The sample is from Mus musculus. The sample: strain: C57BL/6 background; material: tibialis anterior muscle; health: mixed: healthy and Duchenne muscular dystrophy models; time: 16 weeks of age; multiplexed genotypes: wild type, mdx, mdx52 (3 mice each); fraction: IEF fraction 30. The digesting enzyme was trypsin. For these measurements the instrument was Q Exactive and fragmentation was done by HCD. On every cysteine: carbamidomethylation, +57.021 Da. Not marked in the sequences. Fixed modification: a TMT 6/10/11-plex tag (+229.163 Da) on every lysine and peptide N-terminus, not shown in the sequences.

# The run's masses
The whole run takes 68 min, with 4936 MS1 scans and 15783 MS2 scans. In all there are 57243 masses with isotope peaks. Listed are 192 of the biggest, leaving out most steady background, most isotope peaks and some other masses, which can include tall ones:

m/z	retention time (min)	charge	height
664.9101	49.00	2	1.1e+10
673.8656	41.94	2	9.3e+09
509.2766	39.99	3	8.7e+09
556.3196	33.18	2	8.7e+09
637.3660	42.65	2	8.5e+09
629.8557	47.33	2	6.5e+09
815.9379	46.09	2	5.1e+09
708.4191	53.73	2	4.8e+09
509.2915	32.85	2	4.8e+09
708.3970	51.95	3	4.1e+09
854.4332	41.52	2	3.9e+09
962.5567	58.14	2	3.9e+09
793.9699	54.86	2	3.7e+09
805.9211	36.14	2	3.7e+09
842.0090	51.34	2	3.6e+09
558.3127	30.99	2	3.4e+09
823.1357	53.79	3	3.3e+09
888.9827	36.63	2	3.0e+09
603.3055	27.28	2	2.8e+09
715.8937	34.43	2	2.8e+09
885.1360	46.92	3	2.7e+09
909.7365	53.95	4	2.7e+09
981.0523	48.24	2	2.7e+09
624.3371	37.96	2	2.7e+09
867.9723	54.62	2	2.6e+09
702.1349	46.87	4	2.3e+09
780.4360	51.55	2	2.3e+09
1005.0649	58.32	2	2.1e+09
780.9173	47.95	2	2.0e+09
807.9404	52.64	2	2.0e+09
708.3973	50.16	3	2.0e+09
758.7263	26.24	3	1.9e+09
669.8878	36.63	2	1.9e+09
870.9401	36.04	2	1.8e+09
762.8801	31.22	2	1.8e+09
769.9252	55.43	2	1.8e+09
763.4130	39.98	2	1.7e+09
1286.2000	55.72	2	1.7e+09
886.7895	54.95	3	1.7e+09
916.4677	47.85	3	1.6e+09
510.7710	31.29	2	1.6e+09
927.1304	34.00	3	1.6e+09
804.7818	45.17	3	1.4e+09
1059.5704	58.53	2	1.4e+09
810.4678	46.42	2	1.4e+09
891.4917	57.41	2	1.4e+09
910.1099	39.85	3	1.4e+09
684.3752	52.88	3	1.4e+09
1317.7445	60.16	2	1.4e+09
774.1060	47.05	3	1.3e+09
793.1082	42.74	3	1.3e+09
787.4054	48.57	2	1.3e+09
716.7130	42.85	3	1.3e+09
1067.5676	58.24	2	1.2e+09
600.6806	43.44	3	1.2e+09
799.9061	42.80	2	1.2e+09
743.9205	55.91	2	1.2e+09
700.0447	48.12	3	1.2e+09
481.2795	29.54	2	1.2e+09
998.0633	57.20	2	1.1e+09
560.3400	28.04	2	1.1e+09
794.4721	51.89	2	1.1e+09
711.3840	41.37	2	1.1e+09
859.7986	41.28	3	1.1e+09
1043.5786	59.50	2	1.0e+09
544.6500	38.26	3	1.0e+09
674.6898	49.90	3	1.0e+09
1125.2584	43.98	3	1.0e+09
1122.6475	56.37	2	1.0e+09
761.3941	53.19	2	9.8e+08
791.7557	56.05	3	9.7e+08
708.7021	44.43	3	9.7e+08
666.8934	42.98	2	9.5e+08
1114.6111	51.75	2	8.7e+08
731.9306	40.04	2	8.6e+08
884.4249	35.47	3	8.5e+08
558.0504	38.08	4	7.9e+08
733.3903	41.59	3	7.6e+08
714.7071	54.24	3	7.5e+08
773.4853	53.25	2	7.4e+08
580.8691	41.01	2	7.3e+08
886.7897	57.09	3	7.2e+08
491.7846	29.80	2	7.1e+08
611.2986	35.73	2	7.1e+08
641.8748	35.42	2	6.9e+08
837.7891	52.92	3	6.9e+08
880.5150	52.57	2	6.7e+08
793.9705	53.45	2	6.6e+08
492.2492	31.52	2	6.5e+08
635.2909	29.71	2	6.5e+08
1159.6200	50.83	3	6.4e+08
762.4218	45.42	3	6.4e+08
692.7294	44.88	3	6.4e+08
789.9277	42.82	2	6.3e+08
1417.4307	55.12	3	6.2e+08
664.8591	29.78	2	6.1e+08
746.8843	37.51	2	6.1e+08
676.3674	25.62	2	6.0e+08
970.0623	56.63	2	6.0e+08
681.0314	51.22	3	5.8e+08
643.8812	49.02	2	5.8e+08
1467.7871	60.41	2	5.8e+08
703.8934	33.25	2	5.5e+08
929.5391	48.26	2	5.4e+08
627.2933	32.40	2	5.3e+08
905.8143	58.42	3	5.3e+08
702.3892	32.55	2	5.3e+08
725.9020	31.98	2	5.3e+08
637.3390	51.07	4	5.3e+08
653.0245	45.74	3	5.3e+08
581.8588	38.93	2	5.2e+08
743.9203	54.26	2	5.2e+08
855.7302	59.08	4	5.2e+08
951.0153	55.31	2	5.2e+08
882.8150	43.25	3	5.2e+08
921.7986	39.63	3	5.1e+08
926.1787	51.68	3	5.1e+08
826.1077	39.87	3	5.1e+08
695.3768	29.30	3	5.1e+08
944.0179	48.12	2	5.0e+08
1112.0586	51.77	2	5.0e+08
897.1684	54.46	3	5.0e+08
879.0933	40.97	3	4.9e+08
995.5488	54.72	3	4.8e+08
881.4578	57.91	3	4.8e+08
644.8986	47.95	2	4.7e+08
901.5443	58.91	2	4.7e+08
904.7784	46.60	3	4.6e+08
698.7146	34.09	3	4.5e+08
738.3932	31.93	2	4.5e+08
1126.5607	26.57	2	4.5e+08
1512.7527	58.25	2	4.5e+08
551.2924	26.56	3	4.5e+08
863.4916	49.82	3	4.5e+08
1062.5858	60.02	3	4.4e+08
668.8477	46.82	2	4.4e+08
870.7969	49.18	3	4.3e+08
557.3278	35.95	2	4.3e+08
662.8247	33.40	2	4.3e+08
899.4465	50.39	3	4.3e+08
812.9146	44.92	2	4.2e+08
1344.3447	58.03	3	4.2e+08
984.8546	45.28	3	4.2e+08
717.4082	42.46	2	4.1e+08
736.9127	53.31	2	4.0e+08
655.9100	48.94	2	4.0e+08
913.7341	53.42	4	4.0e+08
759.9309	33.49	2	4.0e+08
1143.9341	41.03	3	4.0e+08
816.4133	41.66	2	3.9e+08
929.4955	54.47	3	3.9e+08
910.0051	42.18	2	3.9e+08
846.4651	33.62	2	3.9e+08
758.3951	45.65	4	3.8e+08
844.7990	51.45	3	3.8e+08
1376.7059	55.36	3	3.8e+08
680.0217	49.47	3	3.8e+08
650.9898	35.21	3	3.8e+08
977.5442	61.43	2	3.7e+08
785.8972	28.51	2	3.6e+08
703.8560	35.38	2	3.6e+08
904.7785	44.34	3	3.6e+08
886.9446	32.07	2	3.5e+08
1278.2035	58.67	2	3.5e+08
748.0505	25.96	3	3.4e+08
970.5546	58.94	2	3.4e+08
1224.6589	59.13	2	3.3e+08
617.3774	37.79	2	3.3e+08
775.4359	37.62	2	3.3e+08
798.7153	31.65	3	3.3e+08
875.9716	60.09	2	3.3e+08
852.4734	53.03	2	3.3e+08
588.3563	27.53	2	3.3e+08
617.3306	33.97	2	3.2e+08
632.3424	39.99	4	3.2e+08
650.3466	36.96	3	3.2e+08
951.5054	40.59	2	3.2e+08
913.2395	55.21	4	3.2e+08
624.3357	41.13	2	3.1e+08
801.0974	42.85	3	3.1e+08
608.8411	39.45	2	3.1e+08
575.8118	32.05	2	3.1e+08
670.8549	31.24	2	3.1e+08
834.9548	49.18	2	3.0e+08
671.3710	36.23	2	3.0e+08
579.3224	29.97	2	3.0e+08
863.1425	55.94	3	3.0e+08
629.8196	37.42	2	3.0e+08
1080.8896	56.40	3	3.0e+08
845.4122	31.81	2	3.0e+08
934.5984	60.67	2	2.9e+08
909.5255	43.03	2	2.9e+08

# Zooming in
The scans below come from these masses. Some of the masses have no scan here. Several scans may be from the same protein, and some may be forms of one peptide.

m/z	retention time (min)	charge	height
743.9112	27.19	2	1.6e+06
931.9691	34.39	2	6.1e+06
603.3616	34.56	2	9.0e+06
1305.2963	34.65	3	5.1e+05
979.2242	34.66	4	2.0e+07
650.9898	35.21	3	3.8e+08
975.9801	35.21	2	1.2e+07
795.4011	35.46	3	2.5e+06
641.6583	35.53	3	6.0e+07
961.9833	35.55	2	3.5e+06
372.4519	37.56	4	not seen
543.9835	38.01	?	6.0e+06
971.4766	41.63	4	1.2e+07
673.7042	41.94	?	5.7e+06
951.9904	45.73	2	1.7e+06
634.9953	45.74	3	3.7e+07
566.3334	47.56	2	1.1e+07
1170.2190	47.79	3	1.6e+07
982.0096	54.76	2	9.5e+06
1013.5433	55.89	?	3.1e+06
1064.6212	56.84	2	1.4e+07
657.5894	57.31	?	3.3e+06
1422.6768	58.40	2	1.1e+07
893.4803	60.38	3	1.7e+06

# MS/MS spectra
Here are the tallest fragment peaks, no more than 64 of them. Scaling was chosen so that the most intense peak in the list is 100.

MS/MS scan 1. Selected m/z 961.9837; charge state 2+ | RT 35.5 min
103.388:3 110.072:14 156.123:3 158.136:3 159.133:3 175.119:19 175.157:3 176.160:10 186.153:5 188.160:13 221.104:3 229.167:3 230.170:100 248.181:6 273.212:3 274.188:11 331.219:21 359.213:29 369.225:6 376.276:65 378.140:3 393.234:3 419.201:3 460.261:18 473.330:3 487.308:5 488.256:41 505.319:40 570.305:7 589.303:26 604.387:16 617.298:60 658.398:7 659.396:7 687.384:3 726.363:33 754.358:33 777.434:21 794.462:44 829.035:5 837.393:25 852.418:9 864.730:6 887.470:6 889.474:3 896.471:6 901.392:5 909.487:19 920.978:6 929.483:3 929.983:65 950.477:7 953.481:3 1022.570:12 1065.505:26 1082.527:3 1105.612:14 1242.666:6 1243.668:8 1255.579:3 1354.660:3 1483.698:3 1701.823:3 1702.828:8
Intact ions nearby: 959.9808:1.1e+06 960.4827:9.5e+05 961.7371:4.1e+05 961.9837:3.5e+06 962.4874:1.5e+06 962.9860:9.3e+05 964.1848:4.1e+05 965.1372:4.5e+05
Assignments: immonium H = 110.072, cleaved tag = 230.170, a1 = 331.219, b1 = 359.213, y1 = 376.276, a2 = 460.261, y2-H2O = 487.308, b2 = 488.256, y2 = 505.319, a3 = 589.303, y3 = 604.387, b3 = 617.298, a4 = 726.363, b4 = 754.358, y4-NH3 = 777.434, y4 = 794.462, b5-CH4SO = 837.393, b5 = 901.392, y5 = 909.487, prec-CH4SO²⁺ = 929.983, b6-CH4SO = 950.477, y6 = 1022.570, b7-CH4SO = 1065.505, y7-CH4SO = 1105.612, y8-CH4SO = 1242.666, y8-CH4SO iso1 = 1243.668, b8-CH4SO = 1255.579, b10-CH4SO = 1483.698
Putative peptide: EEEHM(ox)IDW(kyn)VEK 90%
Protein: ATP synthase peripheral stalk subunit b, mitochondrial (Atp5pb, Q9CQQ7)

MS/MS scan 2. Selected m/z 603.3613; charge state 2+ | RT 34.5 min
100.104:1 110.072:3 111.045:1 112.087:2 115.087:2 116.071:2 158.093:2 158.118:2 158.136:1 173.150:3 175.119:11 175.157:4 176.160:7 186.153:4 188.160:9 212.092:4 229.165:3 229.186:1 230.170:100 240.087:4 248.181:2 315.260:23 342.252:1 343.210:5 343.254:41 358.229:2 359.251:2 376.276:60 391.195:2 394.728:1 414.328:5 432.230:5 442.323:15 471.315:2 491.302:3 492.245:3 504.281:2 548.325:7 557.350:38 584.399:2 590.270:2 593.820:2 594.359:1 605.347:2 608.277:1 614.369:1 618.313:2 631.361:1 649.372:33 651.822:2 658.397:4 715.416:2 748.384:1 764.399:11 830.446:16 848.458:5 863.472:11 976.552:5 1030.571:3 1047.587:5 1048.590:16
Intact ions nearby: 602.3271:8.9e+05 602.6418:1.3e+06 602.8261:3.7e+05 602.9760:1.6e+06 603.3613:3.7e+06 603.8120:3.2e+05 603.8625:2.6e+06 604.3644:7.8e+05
Assignments: cleaved tag = 230.170, a1 = 315.260, b1 = 343.254, y1-NH3 = 359.251, y1 = 376.276, a2 = 414.328, b2 = 442.323, y2 = 491.302, y3 = 548.325, b3 = 557.350, prec-H2O²⁺ = 594.359, y4-H2O = 631.361, y4 = 649.372, b4 = 658.397, b5 = 715.416, y5 = 764.399, b6 = 830.446, y6 = 863.472
Putative peptide: LVDTGDK 99%
Protein: Spectrin beta chain, non-erythrocytic 1 (Sptbn1, Q62261)

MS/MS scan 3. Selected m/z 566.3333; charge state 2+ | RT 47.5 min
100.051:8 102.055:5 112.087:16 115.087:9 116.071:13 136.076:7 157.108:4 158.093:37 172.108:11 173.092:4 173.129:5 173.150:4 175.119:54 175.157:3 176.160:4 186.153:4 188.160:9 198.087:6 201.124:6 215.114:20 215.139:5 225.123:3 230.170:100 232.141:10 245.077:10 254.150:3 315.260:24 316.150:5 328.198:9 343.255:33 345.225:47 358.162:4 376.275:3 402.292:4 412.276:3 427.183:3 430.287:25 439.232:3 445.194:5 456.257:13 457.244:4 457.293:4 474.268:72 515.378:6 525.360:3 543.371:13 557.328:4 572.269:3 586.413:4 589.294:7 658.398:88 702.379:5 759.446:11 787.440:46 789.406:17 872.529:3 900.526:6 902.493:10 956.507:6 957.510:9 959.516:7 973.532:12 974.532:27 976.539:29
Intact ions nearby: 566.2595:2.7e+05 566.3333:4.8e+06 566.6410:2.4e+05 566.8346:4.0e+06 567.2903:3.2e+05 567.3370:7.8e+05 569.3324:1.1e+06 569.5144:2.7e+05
Assignments: immonium E = 102.055, immonium R-NH3 = 112.087, y1-H2O = 157.108, y1-NH3 = 158.093, SL-CO internal = 173.129, y1 = 175.119, SL internal = 201.124, y2-NH3 = 215.114, cleaved tag = 230.170, y2 = 232.141, DE internal = 245.077, a1 = 315.260, SLD internal = 316.150, y3-NH3 = 328.198, b1 = 343.255, y3 = 345.225, LDE internal = 358.162, a2 = 402.292, b2-H2O = 412.276, b2 = 430.287, SLDE internal = 445.194, y4-H2O = 456.257, y4-NH3 = 457.244, y4 = 474.268, a3 = 515.378, b3-H2O = 525.360, b3 = 543.371, prec-H2O²⁺ = 557.328, y5-NH3 = 572.269, y5 = 589.294, b4 = 658.398, y6 = 702.379, a5 = 759.446, b5 = 787.440, y7 = 789.406, a6 = 872.529, b6 = 900.526
Putative peptide: LSLDELGR 99%
Protein: Sodium/potassium-transporting ATPase subunit alpha-2 (Atp1a2, Q6PIE5)

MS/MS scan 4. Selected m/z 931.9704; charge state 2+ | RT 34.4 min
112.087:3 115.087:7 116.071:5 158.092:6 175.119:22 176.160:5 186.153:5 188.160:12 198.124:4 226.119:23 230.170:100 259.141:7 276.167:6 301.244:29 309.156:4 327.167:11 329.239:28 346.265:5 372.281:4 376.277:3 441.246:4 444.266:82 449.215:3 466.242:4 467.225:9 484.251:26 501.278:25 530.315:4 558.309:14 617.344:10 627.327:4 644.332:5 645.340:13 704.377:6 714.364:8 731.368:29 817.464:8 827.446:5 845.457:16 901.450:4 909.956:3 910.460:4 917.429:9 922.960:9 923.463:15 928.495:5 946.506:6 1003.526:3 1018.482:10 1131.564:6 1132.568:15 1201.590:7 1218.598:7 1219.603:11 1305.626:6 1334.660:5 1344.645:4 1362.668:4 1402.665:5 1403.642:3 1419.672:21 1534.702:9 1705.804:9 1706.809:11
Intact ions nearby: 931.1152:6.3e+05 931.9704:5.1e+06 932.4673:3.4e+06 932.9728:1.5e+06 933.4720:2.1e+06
Assignments: immonium R-NH3 = 112.087, y1-NH3 = 158.092, y1 = 175.119, PQ-CO internal = 198.124, PQ internal = 226.119, cleaved tag = 230.170, y2-NH3 = 259.141, y2 = 276.167, a1 = 301.244, PQT-H2O internal = 309.156, PQT internal = 327.167, b1 = 329.239, b2 = 444.266, y4-NH3 = 484.251, y4 = 501.278, a3 = 530.315, b3 = 558.309, a4 = 617.344, b4-H2O = 627.327, y5 = 644.332, b4 = 645.340, b5-H2O = 714.364, y6 = 731.368, a6 = 817.464, b6-H2O = 827.446, b6 = 845.457, y8 = 917.429, prec-H2O²⁺ = 922.960, prec-NH3²⁺ = 923.463, b7-H2O = 928.495, b7 = 946.506, b8 = 1003.526, y9 = 1018.482, y10 = 1131.564, b9 = 1132.568, b10-H2O = 1201.590, y11 = 1218.598, b10 = 1219.603, y12 = 1305.626, a11 = 1334.660, b11-H2O = 1344.645, b11 = 1362.668, y13 = 1419.672, y14 = 1534.702
Putative peptide: VDNSSLTGESE(me)PQTR 90%
Protein: Sodium/potassium-transporting ATPase subunit alpha-2 (Atp1a2, Q6PIE5) (or a close relative)

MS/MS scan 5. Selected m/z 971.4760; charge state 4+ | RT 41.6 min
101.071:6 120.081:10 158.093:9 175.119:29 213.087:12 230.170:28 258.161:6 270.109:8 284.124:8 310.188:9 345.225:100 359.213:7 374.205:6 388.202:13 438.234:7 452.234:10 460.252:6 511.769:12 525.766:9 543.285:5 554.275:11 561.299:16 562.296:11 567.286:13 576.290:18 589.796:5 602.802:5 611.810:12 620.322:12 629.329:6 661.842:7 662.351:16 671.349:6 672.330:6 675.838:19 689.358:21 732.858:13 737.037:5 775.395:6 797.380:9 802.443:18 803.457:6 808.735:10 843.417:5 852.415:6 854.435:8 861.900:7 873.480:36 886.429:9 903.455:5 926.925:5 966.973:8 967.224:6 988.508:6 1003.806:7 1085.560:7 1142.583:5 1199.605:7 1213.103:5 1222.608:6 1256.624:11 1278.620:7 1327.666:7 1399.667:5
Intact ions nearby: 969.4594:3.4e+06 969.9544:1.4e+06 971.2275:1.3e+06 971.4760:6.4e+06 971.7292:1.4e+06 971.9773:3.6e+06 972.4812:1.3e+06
Assignments: immonium Q = 101.071, immonium F = 120.081, y1-NH3 = 158.093, y1 = 175.119, PD internal = 213.087, cleaved tag = 230.170, b2²⁺ = 258.161, GPD internal = 270.109, PDA internal = 284.124, y3 = 345.225, b1 = 359.213, b4²⁺ = 388.202, b5²⁺ = 452.234, y4 = 460.252, b6²⁺ = 525.766, y10²⁺ = 543.285, y5 = 561.299, b7-H2O²⁺ = 567.286, b7²⁺ = 576.290, b8-H2O²⁺ = 602.802, b8²⁺ = 611.810, b3-NH3 = 629.329, y6-H2O = 671.349, y6-NH3 = 672.330, b9²⁺ = 675.838, y6 = 689.358, b10²⁺ = 732.858, b14³⁺ = 737.037, b4 = 775.395, b11²⁺ = 797.380, y7 = 802.443, b17³⁺ = 808.735, b18³⁺ = 852.415, b12²⁺ = 861.900, y8 = 873.480, b5-NH3 = 886.429, b5 = 903.455, prec-NH3⁴⁺ = 966.973, prec-NH3⁴⁺ iso1 = 967.224, y9 = 988.508, b24³⁺ = 1003.806, y10 = 1085.560, y11 = 1142.583, y12 = 1199.605, b8 = 1222.608, y13 = 1256.624, y14 = 1327.666
Putative peptide: ERMEQFTAQNEEEKTGGMAGGGPDALQTDGLR as its M+1 isotope 99%
Protein: Synaptopodin-2 (Synpo2, Q91YE8)

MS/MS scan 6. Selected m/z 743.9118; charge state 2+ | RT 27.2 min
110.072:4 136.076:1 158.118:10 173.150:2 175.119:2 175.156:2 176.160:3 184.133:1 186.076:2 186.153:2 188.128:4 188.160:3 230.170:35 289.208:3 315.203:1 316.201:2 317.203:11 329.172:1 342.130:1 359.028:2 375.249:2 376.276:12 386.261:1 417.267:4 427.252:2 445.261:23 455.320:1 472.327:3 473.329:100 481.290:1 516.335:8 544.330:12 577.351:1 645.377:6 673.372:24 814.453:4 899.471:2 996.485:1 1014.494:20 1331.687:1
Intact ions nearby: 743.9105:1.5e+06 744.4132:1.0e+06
Assignments: cleaved tag = 230.170, a1 = 289.208, b1 = 317.203, PED internal = 342.130, y1 = 376.276, a2 = 417.267, b2-H2O = 427.252, b2 = 445.261, y2-H2O = 455.320, y2 = 473.329, a3 = 516.335, b3 = 544.330, a4 = 645.377, b4 = 673.372, y5 = 814.453, b6 = 899.471, b7-H2O = 996.485, b7 = 1014.494
Putative peptide: SQVEPEDPK 99%
Protein: Opioid growth factor receptor (Ogfr, Q99PG2)

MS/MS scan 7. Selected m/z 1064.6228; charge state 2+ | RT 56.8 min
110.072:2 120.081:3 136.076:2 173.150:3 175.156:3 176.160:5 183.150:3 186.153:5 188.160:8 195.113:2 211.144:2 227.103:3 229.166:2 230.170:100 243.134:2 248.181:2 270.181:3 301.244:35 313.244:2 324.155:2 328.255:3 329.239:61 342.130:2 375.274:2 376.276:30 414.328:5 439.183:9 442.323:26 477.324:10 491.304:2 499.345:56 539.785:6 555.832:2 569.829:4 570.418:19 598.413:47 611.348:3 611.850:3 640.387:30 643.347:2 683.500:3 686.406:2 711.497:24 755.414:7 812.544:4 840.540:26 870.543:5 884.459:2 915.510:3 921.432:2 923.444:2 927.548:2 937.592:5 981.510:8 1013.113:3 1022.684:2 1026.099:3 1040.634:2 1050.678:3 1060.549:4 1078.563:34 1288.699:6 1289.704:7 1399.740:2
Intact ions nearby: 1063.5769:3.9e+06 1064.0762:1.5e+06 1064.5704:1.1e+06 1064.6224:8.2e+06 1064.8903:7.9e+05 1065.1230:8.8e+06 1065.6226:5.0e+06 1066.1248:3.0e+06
Assignments: immonium Y = 136.076, PL-CO internal = 183.150, PP internal = 195.113, PL internal = 211.144, EP internal = 227.103, cleaved tag = 230.170, LE internal = 243.134, IGV internal = 270.181, a1 = 301.244, PPE internal = 324.155, b1 = 329.239, PED internal = 342.130, y1 = 376.276, a2 = 414.328, PPED internal = 439.183, b2 = 442.323, y2 = 477.324, b3 = 499.345, y7²⁺ = 539.785, a4 = 570.418, b4 = 598.413, y3 = 640.387, a5 = 683.500, b5 = 711.497, y4 = 755.414, a6 = 812.544, b6 = 840.540, y5 = 884.459, b7 = 937.592, y6 = 981.510, a8 = 1022.684, b8 = 1050.678, y7-H2O = 1060.549, y7 = 1078.563, y9 = 1288.699, y9 iso1 = 1289.704, y10-H2O = 1399.740
Putative peptide: VIGVLEPLPPEDYTK 99%
Protein: Elongation factor G, mitochondrial (Gfm1, Q8K0D5)

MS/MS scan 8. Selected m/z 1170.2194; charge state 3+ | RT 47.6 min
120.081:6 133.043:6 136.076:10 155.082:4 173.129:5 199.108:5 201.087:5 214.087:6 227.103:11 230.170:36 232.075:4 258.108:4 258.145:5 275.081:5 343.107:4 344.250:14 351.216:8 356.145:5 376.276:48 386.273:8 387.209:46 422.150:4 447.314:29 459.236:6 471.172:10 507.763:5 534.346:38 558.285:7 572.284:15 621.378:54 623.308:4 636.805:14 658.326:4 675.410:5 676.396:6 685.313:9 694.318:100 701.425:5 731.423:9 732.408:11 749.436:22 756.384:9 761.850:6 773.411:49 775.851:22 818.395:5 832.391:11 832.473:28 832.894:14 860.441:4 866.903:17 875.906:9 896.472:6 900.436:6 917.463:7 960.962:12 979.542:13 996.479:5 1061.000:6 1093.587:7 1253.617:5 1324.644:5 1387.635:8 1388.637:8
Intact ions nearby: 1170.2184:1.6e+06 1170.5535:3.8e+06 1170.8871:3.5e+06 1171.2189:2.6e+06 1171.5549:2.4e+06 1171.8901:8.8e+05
Assignments: immonium F = 120.081, immonium C(cam) = 133.043, immonium Y = 136.076, GP internal = 155.082, PE-CO internal = 199.108, AE internal = 201.087, PE internal = 227.103, cleaved tag = 230.170, AC internal = 232.075, GAE internal = 258.108, SLG internal = 258.145, CN internal = 275.081, PEE internal = 356.145, y1 = 376.276, b1 = 386.273, b6²⁺ = 387.209, CNF internal = 422.150, y2 = 447.314, b8²⁺ = 459.236, PEED internal = 471.172, b9²⁺ = 507.763, y3 = 534.346, b10²⁺ = 572.284, y4 = 621.378, b11²⁺ = 636.805, b12-H2O²⁺ = 685.313, b12²⁺ = 694.318, y5-H2O = 731.423, y5-NH3 = 732.408, y5 = 749.436, b6-NH3 = 756.384, b6 = 773.411, b13²⁺ = 775.851, b14²⁺ = 832.391, y6-CH4SO = 832.473, b14²⁺ iso1 = 832.894, b7 = 860.441, b15-H2O²⁺ = 866.903, b15²⁺ = 875.906, y6 = 896.472, b8-NH3 = 900.436, b8 = 917.463, b17²⁺ = 960.962, y7-CH4SO = 979.542, b18²⁺ = 996.479, b19²⁺ = 1061.000, y8-CH4SO = 1093.587, y9-CH4SO = 1253.617, b12 = 1387.635, b12 iso1 = 1388.637
Putative peptide: RGTGGDSGPEEDYLSLGAEACNFM(ox)QSSAK 99%
Protein: Synaptopodin-2 (Synpo2, Q91YE8)

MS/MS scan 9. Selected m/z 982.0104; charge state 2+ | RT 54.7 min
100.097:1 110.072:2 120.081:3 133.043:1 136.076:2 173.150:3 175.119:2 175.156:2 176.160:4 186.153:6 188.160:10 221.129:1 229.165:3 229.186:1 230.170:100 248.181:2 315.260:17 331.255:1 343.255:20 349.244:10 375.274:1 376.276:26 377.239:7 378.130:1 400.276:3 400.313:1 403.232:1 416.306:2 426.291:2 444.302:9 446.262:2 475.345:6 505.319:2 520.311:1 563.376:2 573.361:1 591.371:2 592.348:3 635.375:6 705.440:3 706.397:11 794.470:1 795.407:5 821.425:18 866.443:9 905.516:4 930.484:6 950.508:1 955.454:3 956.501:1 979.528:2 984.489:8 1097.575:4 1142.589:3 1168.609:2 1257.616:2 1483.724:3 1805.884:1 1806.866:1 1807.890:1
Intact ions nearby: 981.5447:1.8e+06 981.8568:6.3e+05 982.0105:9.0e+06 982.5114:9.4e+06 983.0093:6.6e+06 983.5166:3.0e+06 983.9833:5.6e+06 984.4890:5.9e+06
Assignments: immonium F = 120.081, immonium C(cam) = 133.043, immonium Y = 136.076, cleaved tag = 230.170, a1 = 315.260, b1 = 343.255, y1 = 376.276, FDD internal = 378.130, a2 = 416.306, b2-H2O = 426.291, b2 = 444.302, y2 = 475.345, a3 = 563.376, b3-H2O = 573.361, b3 = 591.371, y3 = 635.375, b4 = 706.397, y4 = 795.407, b5 = 821.425, y5 = 866.443, y6 = 979.528, b6 = 984.489, b7 = 1097.575, y7 = 1142.589, b8 = 1168.609, y8 = 1257.616
Putative peptide: ITFDDYIACCVK 99%
Protein: Sorcin (Sri, Q6P069)

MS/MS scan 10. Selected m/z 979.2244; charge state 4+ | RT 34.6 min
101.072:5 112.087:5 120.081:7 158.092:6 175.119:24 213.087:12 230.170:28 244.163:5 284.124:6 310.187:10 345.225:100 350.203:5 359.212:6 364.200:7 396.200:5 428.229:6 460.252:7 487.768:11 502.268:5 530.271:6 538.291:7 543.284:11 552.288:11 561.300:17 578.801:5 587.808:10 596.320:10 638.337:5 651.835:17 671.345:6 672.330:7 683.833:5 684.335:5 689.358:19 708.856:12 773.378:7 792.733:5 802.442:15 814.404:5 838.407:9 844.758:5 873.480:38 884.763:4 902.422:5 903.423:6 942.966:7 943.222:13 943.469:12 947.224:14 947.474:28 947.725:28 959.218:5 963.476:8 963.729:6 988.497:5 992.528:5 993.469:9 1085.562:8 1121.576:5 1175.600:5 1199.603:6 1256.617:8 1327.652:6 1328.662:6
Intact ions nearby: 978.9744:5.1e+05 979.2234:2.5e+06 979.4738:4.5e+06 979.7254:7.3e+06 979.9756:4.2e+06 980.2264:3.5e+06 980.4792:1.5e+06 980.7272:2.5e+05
Assignments: immonium Q = 101.072, immonium R-NH3 = 112.087, immonium F = 120.081, y1-NH3 = 158.092, y1 = 175.119, PD internal = 213.087, cleaved tag = 230.170, PDA internal = 284.124, y3 = 345.225, b1 = 359.212, b4²⁺ = 396.200, y4 = 460.252, y10²⁺ = 543.284, y5 = 561.300, y6-H2O = 671.345, y6-NH3 = 672.330, b9²⁺ = 683.833, b9²⁺ iso1 = 684.335, y6 = 689.358, b4-H2O = 773.378, y7 = 802.442, y8 = 873.480, b5-NH3 = 902.422, b5-NH3 iso1 = 903.423, y10 = 1085.562, y12 = 1199.603, y13 = 1256.617, y14 = 1327.652, y14 iso1 = 1328.662
Putative peptide: ERM(ox)EQFTAQNEEEKTGGM(ox)AGGGPDALQTDGLR 90%
Protein: Synaptopodin-2 (Synpo2, Q91YE8)

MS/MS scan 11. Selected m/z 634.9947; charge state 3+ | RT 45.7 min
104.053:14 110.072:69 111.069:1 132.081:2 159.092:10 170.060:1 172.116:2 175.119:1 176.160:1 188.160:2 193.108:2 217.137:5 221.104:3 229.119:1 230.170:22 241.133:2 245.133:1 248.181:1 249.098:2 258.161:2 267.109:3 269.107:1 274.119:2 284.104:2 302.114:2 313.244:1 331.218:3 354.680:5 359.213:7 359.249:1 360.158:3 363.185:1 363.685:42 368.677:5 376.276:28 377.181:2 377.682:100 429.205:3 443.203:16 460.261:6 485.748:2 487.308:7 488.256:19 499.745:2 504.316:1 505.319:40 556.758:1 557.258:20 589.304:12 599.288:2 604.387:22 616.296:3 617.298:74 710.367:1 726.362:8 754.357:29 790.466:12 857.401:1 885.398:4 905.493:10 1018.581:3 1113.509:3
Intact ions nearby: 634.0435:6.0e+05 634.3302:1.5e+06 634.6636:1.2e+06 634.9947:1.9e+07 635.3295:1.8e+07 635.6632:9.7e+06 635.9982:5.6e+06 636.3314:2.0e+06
Relative to scan 1, this peptide measures about 19.99 Da lighter. Shared peaks include that scan's b1, b2, b3, b4, y1, y2 and y3.
Assignments: immonium M = 104.053, immonium H = 110.072, immonium W = 159.092, MI-CO internal = 217.137, ID internal = 229.119, cleaved tag = 230.170, MI internal = 245.133, EH-H2O internal = 249.098, EH internal = 267.109, HM internal = 269.107, DW-CO internal = 274.119, DW internal = 302.114, a1 = 331.218, b1 = 359.213, y1-NH3 = 359.249, MID internal = 360.158, b4-H2O²⁺ = 368.677, y1 = 376.276, b4²⁺ = 377.682, b5²⁺ = 443.203, a2 = 460.261, y2-H2O = 487.308, b2 = 488.256, b6²⁺ = 499.745, y2 = 505.319, b7²⁺ = 557.258, a3 = 589.304, b3-H2O = 599.288, y3 = 604.387, b3 = 617.298, a4 = 726.362, b4 = 754.357, y4 = 790.466, a5 = 857.401, b5 = 885.398, y5 = 905.493, y6 = 1018.581, b7 = 1113.509
Putative peptide: EEEHMIDWVEK 99%
Protein: ATP synthase peripheral stalk subunit b, mitochondrial (Atp5pb, Q9CQQ7)

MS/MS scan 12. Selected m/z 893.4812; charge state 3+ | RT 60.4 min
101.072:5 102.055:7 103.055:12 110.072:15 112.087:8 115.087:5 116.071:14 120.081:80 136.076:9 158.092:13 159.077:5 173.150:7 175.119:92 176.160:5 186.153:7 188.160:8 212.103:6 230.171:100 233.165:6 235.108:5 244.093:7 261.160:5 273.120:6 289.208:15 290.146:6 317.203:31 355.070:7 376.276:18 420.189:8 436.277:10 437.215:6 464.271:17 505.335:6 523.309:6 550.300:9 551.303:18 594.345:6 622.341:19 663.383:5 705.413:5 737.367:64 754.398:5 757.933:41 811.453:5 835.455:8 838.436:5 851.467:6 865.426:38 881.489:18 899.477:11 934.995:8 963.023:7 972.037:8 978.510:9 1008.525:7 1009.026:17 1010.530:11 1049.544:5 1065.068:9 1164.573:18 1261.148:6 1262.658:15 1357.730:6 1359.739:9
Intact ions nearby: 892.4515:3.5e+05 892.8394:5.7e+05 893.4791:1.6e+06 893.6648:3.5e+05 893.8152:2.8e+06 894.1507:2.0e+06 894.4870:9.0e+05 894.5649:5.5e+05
Assignments: immonium Q = 101.072, immonium E = 102.055, immonium R-NH3 = 112.087, immonium F = 120.081, y1-NH3 = 158.092, SA internal = 159.077, y1 = 175.119, cleaved tag = 230.171, FL-CO internal = 233.165, FS internal = 235.108, DQ internal = 244.093, FL internal = 261.160, y2-NH3 = 273.120, a1 = 289.208, y2 = 290.146, b1 = 317.203, y3-NH3 = 420.189, a2 = 436.277, y3 = 437.215, b2 = 464.271, FK internal = 505.335, a3 = 523.309, y4 = 550.300, b3 = 551.303, a4 = 594.345, b4 = 622.341, y5 = 663.383, FKEA internal = 705.413, b5 = 737.367, y10²⁺ = 757.933, b6 = 865.426, y7 = 881.489, b12²⁺ = 899.477, b13²⁺ = 934.995, y14-NH3²⁺ = 963.023, b7 = 978.510, b14²⁺ = 1008.525, y8 = 1010.530, b8 = 1049.544, b15²⁺ = 1065.068, b9 = 1164.573
Putative peptide: SFSADQIADFKEAFLLFDR 99%
Protein: a variant or close relative of Myosin light chain 1/3, skeletal muscle isoform (Myl1, P05977)

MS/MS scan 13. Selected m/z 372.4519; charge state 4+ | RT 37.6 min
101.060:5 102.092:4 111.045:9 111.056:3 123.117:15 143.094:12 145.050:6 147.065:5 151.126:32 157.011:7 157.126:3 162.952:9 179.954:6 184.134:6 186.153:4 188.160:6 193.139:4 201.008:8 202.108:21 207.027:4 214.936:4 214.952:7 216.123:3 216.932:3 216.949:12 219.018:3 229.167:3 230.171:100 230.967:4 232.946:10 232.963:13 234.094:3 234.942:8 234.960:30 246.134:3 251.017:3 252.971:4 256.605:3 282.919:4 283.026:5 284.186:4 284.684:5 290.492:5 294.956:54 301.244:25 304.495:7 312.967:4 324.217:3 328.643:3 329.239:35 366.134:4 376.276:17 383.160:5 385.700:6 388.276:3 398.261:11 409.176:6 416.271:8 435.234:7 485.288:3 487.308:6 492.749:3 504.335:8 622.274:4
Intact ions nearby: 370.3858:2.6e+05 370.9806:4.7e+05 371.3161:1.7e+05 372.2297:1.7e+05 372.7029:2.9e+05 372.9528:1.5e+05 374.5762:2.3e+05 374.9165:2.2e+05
Assignments: cleaved tag = 230.171, a1 = 301.244, b1 = 329.239, VID(ca) internal = 366.134, y1 = 376.276, y4²⁺ = 385.700, a2 = 388.276, b2-H2O = 398.261, b2 = 416.271, y5²⁺ = 435.234, b3-H2O = 485.288, y2-NH3 = 487.308, y6²⁺ = 492.749, y2 = 504.335
Putative peptide: VSSDVIDQK and a calcium ion in place of two protons (+37.947 Da), position not fixed by the fragments 90%
Protein: Eukaryotic translation initiation factor 3 subunit L (Eif3l, Q8QZY1)

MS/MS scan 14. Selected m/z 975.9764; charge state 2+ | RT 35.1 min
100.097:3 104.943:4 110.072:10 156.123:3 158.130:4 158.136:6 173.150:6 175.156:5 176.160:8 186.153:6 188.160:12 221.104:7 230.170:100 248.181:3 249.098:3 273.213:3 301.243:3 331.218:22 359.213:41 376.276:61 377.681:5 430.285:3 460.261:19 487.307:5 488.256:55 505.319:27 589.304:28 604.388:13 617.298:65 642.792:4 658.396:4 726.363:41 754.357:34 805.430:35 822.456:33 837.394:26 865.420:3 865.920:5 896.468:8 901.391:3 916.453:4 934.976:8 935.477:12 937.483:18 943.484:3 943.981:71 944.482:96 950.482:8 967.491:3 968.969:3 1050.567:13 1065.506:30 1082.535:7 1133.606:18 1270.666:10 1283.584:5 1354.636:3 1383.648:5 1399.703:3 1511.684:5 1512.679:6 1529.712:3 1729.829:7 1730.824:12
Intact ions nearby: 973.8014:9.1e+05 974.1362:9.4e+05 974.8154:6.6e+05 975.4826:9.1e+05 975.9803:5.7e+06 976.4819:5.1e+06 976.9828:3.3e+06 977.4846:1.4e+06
Compared with scan 1, the neutral mass is about 27.99 Da heavier. Recurring here: scan 1's b1, b2, b3, b4, b5, y1, y2 and y3. Shifted by that mass: that scan's y4 to 822.456, y5 to 937.483, y6 to 1050.567.
Assignments: immonium H = 110.072, cleaved tag = 230.170, a1 = 331.218, b1 = 359.213, y1 = 376.276, a2 = 460.261, y2-H2O = 487.307, b2 = 488.256, y2 = 505.319, a3 = 589.304, y3 = 604.388, b3 = 617.298, a4 = 726.363, b4 = 754.357, y4-NH3 = 805.430, y4 = 822.456, b5-CH4SO = 837.394, b5 = 901.391, y5 = 937.483, prec-CH4SO²⁺ = 943.981, prec-CH4SO²⁺ iso1 = 944.482, b6-CH4SO = 950.482, y6 = 1050.567, b7-CH4SO = 1065.506, y7-CH4SO = 1133.606, y8-CH4SO = 1270.666, y9-CH4SO = 1399.703, b10-CH4SO = 1511.684, b10-CH4SO iso1 = 1512.679
Putative peptide: EEEHM(ox)IDW(diox)VEK 90%
Protein: ATP synthase peripheral stalk subunit b, mitochondrial (Atp5pb, Q9CQQ7)

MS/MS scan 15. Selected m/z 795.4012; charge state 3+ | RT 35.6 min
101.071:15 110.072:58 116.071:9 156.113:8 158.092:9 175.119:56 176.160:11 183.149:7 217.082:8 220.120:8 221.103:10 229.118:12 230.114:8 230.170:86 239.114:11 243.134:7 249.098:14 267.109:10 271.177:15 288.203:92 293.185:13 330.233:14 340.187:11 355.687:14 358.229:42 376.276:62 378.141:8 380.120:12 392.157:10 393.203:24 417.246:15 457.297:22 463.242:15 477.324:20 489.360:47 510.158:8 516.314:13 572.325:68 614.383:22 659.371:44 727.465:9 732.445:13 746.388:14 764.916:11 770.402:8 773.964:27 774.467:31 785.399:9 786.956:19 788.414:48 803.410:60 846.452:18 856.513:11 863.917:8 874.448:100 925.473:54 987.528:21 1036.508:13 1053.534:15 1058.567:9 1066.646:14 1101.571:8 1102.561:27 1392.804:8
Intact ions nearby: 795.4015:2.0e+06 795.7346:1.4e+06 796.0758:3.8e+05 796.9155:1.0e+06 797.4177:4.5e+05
Assignments: immonium Q = 101.071, immonium H = 110.072, y1-NH3 = 158.092, y1 = 175.119, DT internal = 217.082, ID internal = 229.118, TQ internal = 230.114, cleaved tag = 230.170, HE-CO internal = 239.114, E(me)V internal = 243.134, HE-H2O internal = 249.098, HE internal = 267.109, y2-NH3 = 271.177, y2 = 288.203, a1 = 330.233, b1 = 358.229, y3 = 417.246, b2 = 457.297, y7²⁺ = 463.242, y4 = 516.314, b3 = 572.325, y5 = 659.371, b5 = 746.388, y6-H2O = 770.402, b6-H2O = 785.399, y6 = 788.414, b6 = 803.410, a7 = 846.452, b7 = 874.448, y7 = 925.473, b8 = 987.528, y8-NH3 = 1036.508, y8 = 1053.534, b9 = 1102.561
Putative peptide: QVDSSGAIDTQQHEE(me)VELR 90%
Protein: Ankyrin-1 (Ank1, Q02357)

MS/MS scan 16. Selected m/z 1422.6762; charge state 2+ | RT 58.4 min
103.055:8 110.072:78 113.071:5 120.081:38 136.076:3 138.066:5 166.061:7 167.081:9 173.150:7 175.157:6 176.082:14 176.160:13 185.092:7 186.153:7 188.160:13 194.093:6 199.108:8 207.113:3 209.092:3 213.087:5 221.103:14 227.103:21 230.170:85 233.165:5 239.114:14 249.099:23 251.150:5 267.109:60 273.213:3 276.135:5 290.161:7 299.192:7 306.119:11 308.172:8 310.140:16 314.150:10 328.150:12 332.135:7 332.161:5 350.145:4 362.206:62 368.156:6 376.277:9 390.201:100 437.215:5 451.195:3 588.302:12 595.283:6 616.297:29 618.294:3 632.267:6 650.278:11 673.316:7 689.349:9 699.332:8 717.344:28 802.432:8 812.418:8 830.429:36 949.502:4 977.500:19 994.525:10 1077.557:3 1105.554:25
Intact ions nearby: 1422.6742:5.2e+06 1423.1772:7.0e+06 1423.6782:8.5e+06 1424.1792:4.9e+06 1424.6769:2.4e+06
Assignments: immonium H = 110.072, immonium F = 120.081, immonium Y = 136.076, PS-H2O internal = 167.081, PS internal = 185.092, PE-CO internal = 199.108, PE-H2O internal = 209.092, PE internal = 227.103, cleaved tag = 230.170, HE-CO internal = 239.114, HE-H2O internal = 249.099, IH internal = 251.150, HE internal = 267.109, FQ internal = 276.135, GIH internal = 308.172, PET-H2O internal = 310.140, PSF-H2O internal = 314.150, PET internal = 328.150, PSF internal = 332.161, HET-H2O internal = 350.145, a1 = 362.206, HET internal = 368.156, b1 = 390.201, GIHE internal = 437.215, a3 = 588.302, b3 = 616.297, y5-H2O = 632.267, y5 = 650.278, a4 = 689.349, b4-H2O = 699.332, b4 = 717.344, a5 = 802.432, b5-H2O = 812.418, b5 = 830.429, a6 = 949.502, b6 = 977.500, a7 = 1077.557, b7 = 1105.554
Putative peptide: CPETLFQPSFIGMESAGIHETTY 85%; alternatively other 15%
Protein: Actin, alpha skeletal muscle (Acta1, P68134) (or a close relative)

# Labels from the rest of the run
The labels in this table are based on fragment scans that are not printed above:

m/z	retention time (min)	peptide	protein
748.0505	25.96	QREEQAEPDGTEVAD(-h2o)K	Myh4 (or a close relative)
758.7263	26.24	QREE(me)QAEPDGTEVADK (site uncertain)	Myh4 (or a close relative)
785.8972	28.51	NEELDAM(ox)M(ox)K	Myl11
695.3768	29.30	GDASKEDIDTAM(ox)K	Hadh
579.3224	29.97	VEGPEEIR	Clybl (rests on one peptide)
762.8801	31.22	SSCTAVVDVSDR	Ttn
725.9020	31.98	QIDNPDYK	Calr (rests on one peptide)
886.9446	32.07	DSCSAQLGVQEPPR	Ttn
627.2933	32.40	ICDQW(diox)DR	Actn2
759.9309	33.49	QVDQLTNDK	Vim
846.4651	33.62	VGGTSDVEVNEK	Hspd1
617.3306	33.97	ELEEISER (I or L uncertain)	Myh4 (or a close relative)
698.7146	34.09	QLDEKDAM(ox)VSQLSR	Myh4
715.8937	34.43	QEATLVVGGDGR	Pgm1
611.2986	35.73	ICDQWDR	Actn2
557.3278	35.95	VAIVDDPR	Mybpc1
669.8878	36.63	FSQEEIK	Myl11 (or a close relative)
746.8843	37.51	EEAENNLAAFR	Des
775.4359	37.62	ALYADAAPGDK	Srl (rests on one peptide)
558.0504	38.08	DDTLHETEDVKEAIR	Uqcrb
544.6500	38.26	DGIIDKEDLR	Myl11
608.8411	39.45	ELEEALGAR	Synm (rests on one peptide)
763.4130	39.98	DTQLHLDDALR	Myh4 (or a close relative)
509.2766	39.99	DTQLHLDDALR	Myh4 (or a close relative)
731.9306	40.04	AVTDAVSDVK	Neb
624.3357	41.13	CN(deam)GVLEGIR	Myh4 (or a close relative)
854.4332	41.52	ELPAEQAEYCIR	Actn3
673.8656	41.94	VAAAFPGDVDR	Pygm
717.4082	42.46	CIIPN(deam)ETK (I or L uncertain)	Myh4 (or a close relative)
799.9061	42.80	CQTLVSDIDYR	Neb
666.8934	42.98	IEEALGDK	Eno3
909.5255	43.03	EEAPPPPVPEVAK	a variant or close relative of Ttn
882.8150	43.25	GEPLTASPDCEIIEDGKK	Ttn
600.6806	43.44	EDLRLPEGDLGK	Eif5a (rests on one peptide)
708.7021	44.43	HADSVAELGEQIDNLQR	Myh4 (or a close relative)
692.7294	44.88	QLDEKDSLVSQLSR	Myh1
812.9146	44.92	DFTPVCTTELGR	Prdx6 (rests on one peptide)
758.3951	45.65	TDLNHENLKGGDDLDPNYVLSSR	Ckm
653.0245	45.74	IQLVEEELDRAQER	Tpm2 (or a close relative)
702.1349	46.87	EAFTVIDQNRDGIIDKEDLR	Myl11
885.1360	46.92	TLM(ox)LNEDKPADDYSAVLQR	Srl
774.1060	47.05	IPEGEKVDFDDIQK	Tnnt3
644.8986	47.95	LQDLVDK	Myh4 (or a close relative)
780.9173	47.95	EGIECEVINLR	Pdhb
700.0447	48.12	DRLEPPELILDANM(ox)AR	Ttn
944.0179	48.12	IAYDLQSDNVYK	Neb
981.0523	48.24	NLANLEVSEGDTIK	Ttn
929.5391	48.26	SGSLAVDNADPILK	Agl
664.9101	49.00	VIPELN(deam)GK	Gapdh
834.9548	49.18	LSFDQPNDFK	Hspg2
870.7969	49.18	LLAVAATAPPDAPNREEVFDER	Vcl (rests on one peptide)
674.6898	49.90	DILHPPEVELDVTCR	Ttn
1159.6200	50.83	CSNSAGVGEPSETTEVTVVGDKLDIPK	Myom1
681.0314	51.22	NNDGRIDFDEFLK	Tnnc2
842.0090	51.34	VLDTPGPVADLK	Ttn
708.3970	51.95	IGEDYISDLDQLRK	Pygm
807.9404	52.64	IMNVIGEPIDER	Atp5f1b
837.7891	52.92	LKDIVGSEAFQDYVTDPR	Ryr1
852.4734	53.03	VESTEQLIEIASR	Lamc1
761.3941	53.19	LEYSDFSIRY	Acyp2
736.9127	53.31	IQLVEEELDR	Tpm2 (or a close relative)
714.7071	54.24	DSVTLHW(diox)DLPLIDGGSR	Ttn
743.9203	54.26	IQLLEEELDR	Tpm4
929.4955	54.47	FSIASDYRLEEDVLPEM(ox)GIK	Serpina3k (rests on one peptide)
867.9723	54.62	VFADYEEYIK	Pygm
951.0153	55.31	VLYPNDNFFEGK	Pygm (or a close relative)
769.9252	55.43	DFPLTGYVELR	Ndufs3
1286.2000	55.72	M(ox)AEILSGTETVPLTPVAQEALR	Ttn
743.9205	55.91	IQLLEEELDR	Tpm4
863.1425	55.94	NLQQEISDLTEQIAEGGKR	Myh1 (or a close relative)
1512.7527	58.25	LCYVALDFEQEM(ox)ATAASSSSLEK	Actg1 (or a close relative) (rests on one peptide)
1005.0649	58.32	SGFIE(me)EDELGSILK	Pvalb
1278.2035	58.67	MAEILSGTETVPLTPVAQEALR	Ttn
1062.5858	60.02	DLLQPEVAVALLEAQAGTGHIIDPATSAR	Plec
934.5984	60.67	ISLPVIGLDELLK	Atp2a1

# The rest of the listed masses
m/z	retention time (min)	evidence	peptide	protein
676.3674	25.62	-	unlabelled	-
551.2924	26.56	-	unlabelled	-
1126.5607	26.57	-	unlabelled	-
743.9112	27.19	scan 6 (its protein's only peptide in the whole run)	SQVEPEDPK	Ogfr (rests on one peptide)
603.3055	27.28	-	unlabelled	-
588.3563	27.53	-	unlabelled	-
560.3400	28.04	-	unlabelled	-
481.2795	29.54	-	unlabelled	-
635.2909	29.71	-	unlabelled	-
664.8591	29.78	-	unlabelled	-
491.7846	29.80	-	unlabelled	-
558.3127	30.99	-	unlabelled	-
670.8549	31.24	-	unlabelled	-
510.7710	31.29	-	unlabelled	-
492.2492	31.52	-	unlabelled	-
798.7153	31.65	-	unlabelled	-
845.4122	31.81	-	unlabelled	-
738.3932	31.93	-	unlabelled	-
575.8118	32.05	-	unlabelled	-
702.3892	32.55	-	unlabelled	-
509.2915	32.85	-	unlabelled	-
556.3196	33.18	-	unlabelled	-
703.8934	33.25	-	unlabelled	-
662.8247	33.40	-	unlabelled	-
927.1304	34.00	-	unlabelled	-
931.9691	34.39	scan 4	VDNSSLTGESE(me)PQTR	Atp1a2 (or a close relative)
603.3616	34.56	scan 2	LVDTGDK	Sptbn1
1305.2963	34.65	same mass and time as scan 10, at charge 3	ERM(ox)EQFTAQNEEEKTGGM(ox)AGGGPDALQTDGLR	Synpo2
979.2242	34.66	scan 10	ERM(ox)EQFTAQNEEEKTGGM(ox)AGGGPDALQTDGLR	Synpo2
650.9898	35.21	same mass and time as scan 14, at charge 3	EEEHM(ox)IDW(diox)VEK	Atp5pb
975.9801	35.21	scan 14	EEEHM(ox)IDW(diox)VEK	Atp5pb
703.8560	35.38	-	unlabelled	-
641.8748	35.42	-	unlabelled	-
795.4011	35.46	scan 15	QVDSSGAIDTQQHEE(me)VELR	Ank1
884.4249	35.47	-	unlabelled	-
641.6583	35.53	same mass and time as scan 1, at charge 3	EEEHM(ox)IDW(kyn)VEK	Atp5pb
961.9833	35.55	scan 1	EEEHM(ox)IDW(kyn)VEK	Atp5pb
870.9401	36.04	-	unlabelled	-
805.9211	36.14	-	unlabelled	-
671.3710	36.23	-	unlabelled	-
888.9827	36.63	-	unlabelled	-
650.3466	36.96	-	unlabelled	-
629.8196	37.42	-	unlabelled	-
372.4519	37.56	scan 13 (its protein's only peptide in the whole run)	VSSDVIDQK plus a calcium ion in place of two protons (+37.947 Da), site not determined	Eif3l (rests on one peptide)
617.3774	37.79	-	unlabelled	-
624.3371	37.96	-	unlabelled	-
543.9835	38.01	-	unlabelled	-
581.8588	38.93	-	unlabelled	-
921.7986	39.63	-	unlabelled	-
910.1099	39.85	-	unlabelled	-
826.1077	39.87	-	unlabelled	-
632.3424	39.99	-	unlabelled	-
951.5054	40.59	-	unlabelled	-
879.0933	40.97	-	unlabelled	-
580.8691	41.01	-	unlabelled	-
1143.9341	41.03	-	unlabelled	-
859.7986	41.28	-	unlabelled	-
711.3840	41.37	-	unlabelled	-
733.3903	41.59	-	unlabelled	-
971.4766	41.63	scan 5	ERMEQFTAQNEEEKTGGMAGGGPDALQTDGLR as its M+1 isotope	Synpo2
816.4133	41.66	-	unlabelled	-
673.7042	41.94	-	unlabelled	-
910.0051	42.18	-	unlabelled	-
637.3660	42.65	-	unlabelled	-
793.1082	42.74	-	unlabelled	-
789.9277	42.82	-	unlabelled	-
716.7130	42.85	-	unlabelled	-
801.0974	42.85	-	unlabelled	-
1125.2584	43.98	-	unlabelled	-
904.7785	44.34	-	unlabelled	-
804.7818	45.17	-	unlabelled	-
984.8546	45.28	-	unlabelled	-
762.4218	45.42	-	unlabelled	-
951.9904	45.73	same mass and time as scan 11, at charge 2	EEEHMIDWVEK	Atp5pb
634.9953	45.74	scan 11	EEEHMIDWVEK	Atp5pb
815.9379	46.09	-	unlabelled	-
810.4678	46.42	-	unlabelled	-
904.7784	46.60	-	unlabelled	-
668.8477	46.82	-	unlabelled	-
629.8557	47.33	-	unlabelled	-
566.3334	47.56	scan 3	LSLDELGR	Atp1a2
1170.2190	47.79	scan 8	RGTGGDSGPEEDYLSLGAEACNFM(ox)QSSAK	Synpo2
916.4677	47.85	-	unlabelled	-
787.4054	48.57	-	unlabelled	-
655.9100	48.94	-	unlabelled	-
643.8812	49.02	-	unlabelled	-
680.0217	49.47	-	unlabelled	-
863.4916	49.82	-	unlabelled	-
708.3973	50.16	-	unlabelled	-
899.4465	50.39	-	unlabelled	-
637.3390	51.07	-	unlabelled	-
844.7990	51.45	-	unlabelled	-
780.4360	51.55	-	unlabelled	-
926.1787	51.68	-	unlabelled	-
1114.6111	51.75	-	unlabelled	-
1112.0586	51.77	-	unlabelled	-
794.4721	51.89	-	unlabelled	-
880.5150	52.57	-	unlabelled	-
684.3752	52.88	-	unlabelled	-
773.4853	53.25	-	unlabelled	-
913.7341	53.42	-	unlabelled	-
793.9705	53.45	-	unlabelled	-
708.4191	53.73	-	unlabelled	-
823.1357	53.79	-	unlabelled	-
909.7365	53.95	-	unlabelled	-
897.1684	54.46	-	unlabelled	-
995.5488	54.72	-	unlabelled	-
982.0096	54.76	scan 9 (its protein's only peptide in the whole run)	ITFDDYIACCVK	Sri (rests on one peptide)
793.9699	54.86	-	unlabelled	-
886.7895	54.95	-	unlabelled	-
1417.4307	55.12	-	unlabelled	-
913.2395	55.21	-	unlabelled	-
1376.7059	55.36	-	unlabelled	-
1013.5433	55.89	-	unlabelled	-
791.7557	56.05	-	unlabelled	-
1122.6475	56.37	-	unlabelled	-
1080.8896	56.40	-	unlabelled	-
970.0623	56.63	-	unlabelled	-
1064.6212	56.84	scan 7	VIGVLEPLPPEDYTK	Gfm1
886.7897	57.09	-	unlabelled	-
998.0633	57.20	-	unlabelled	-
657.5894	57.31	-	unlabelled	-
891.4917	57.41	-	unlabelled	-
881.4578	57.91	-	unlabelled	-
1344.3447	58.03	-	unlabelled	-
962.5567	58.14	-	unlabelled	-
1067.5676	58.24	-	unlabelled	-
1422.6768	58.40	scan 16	CPETLFQPSFIGMESAGIHETTY	Acta1 (or a close relative)
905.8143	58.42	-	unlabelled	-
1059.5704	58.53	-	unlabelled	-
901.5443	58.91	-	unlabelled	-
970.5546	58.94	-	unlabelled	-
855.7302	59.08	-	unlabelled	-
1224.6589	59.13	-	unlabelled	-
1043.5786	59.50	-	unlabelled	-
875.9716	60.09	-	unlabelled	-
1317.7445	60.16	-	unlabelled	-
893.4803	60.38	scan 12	SFSADQIADFKEAFLLFDR	a variant or close relative of Myl1
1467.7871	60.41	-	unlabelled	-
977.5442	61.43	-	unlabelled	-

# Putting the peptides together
- Scans 3 and 4: 2 peptides of Sodium/potassium-transporting ATPase subunit alpha-2 (Atp1a2, Q6PIE5). These scans cover residues 44-51 and 211-225 of its 1020 residues. 1 of the peptides could also come from a close relative.
- Scans 5, 8 and 10: 2 peptides of Synaptopodin-2 (Synpo2, Q91YE8). These scans cover residues 493-524 and 713-741 of its 1087 residues.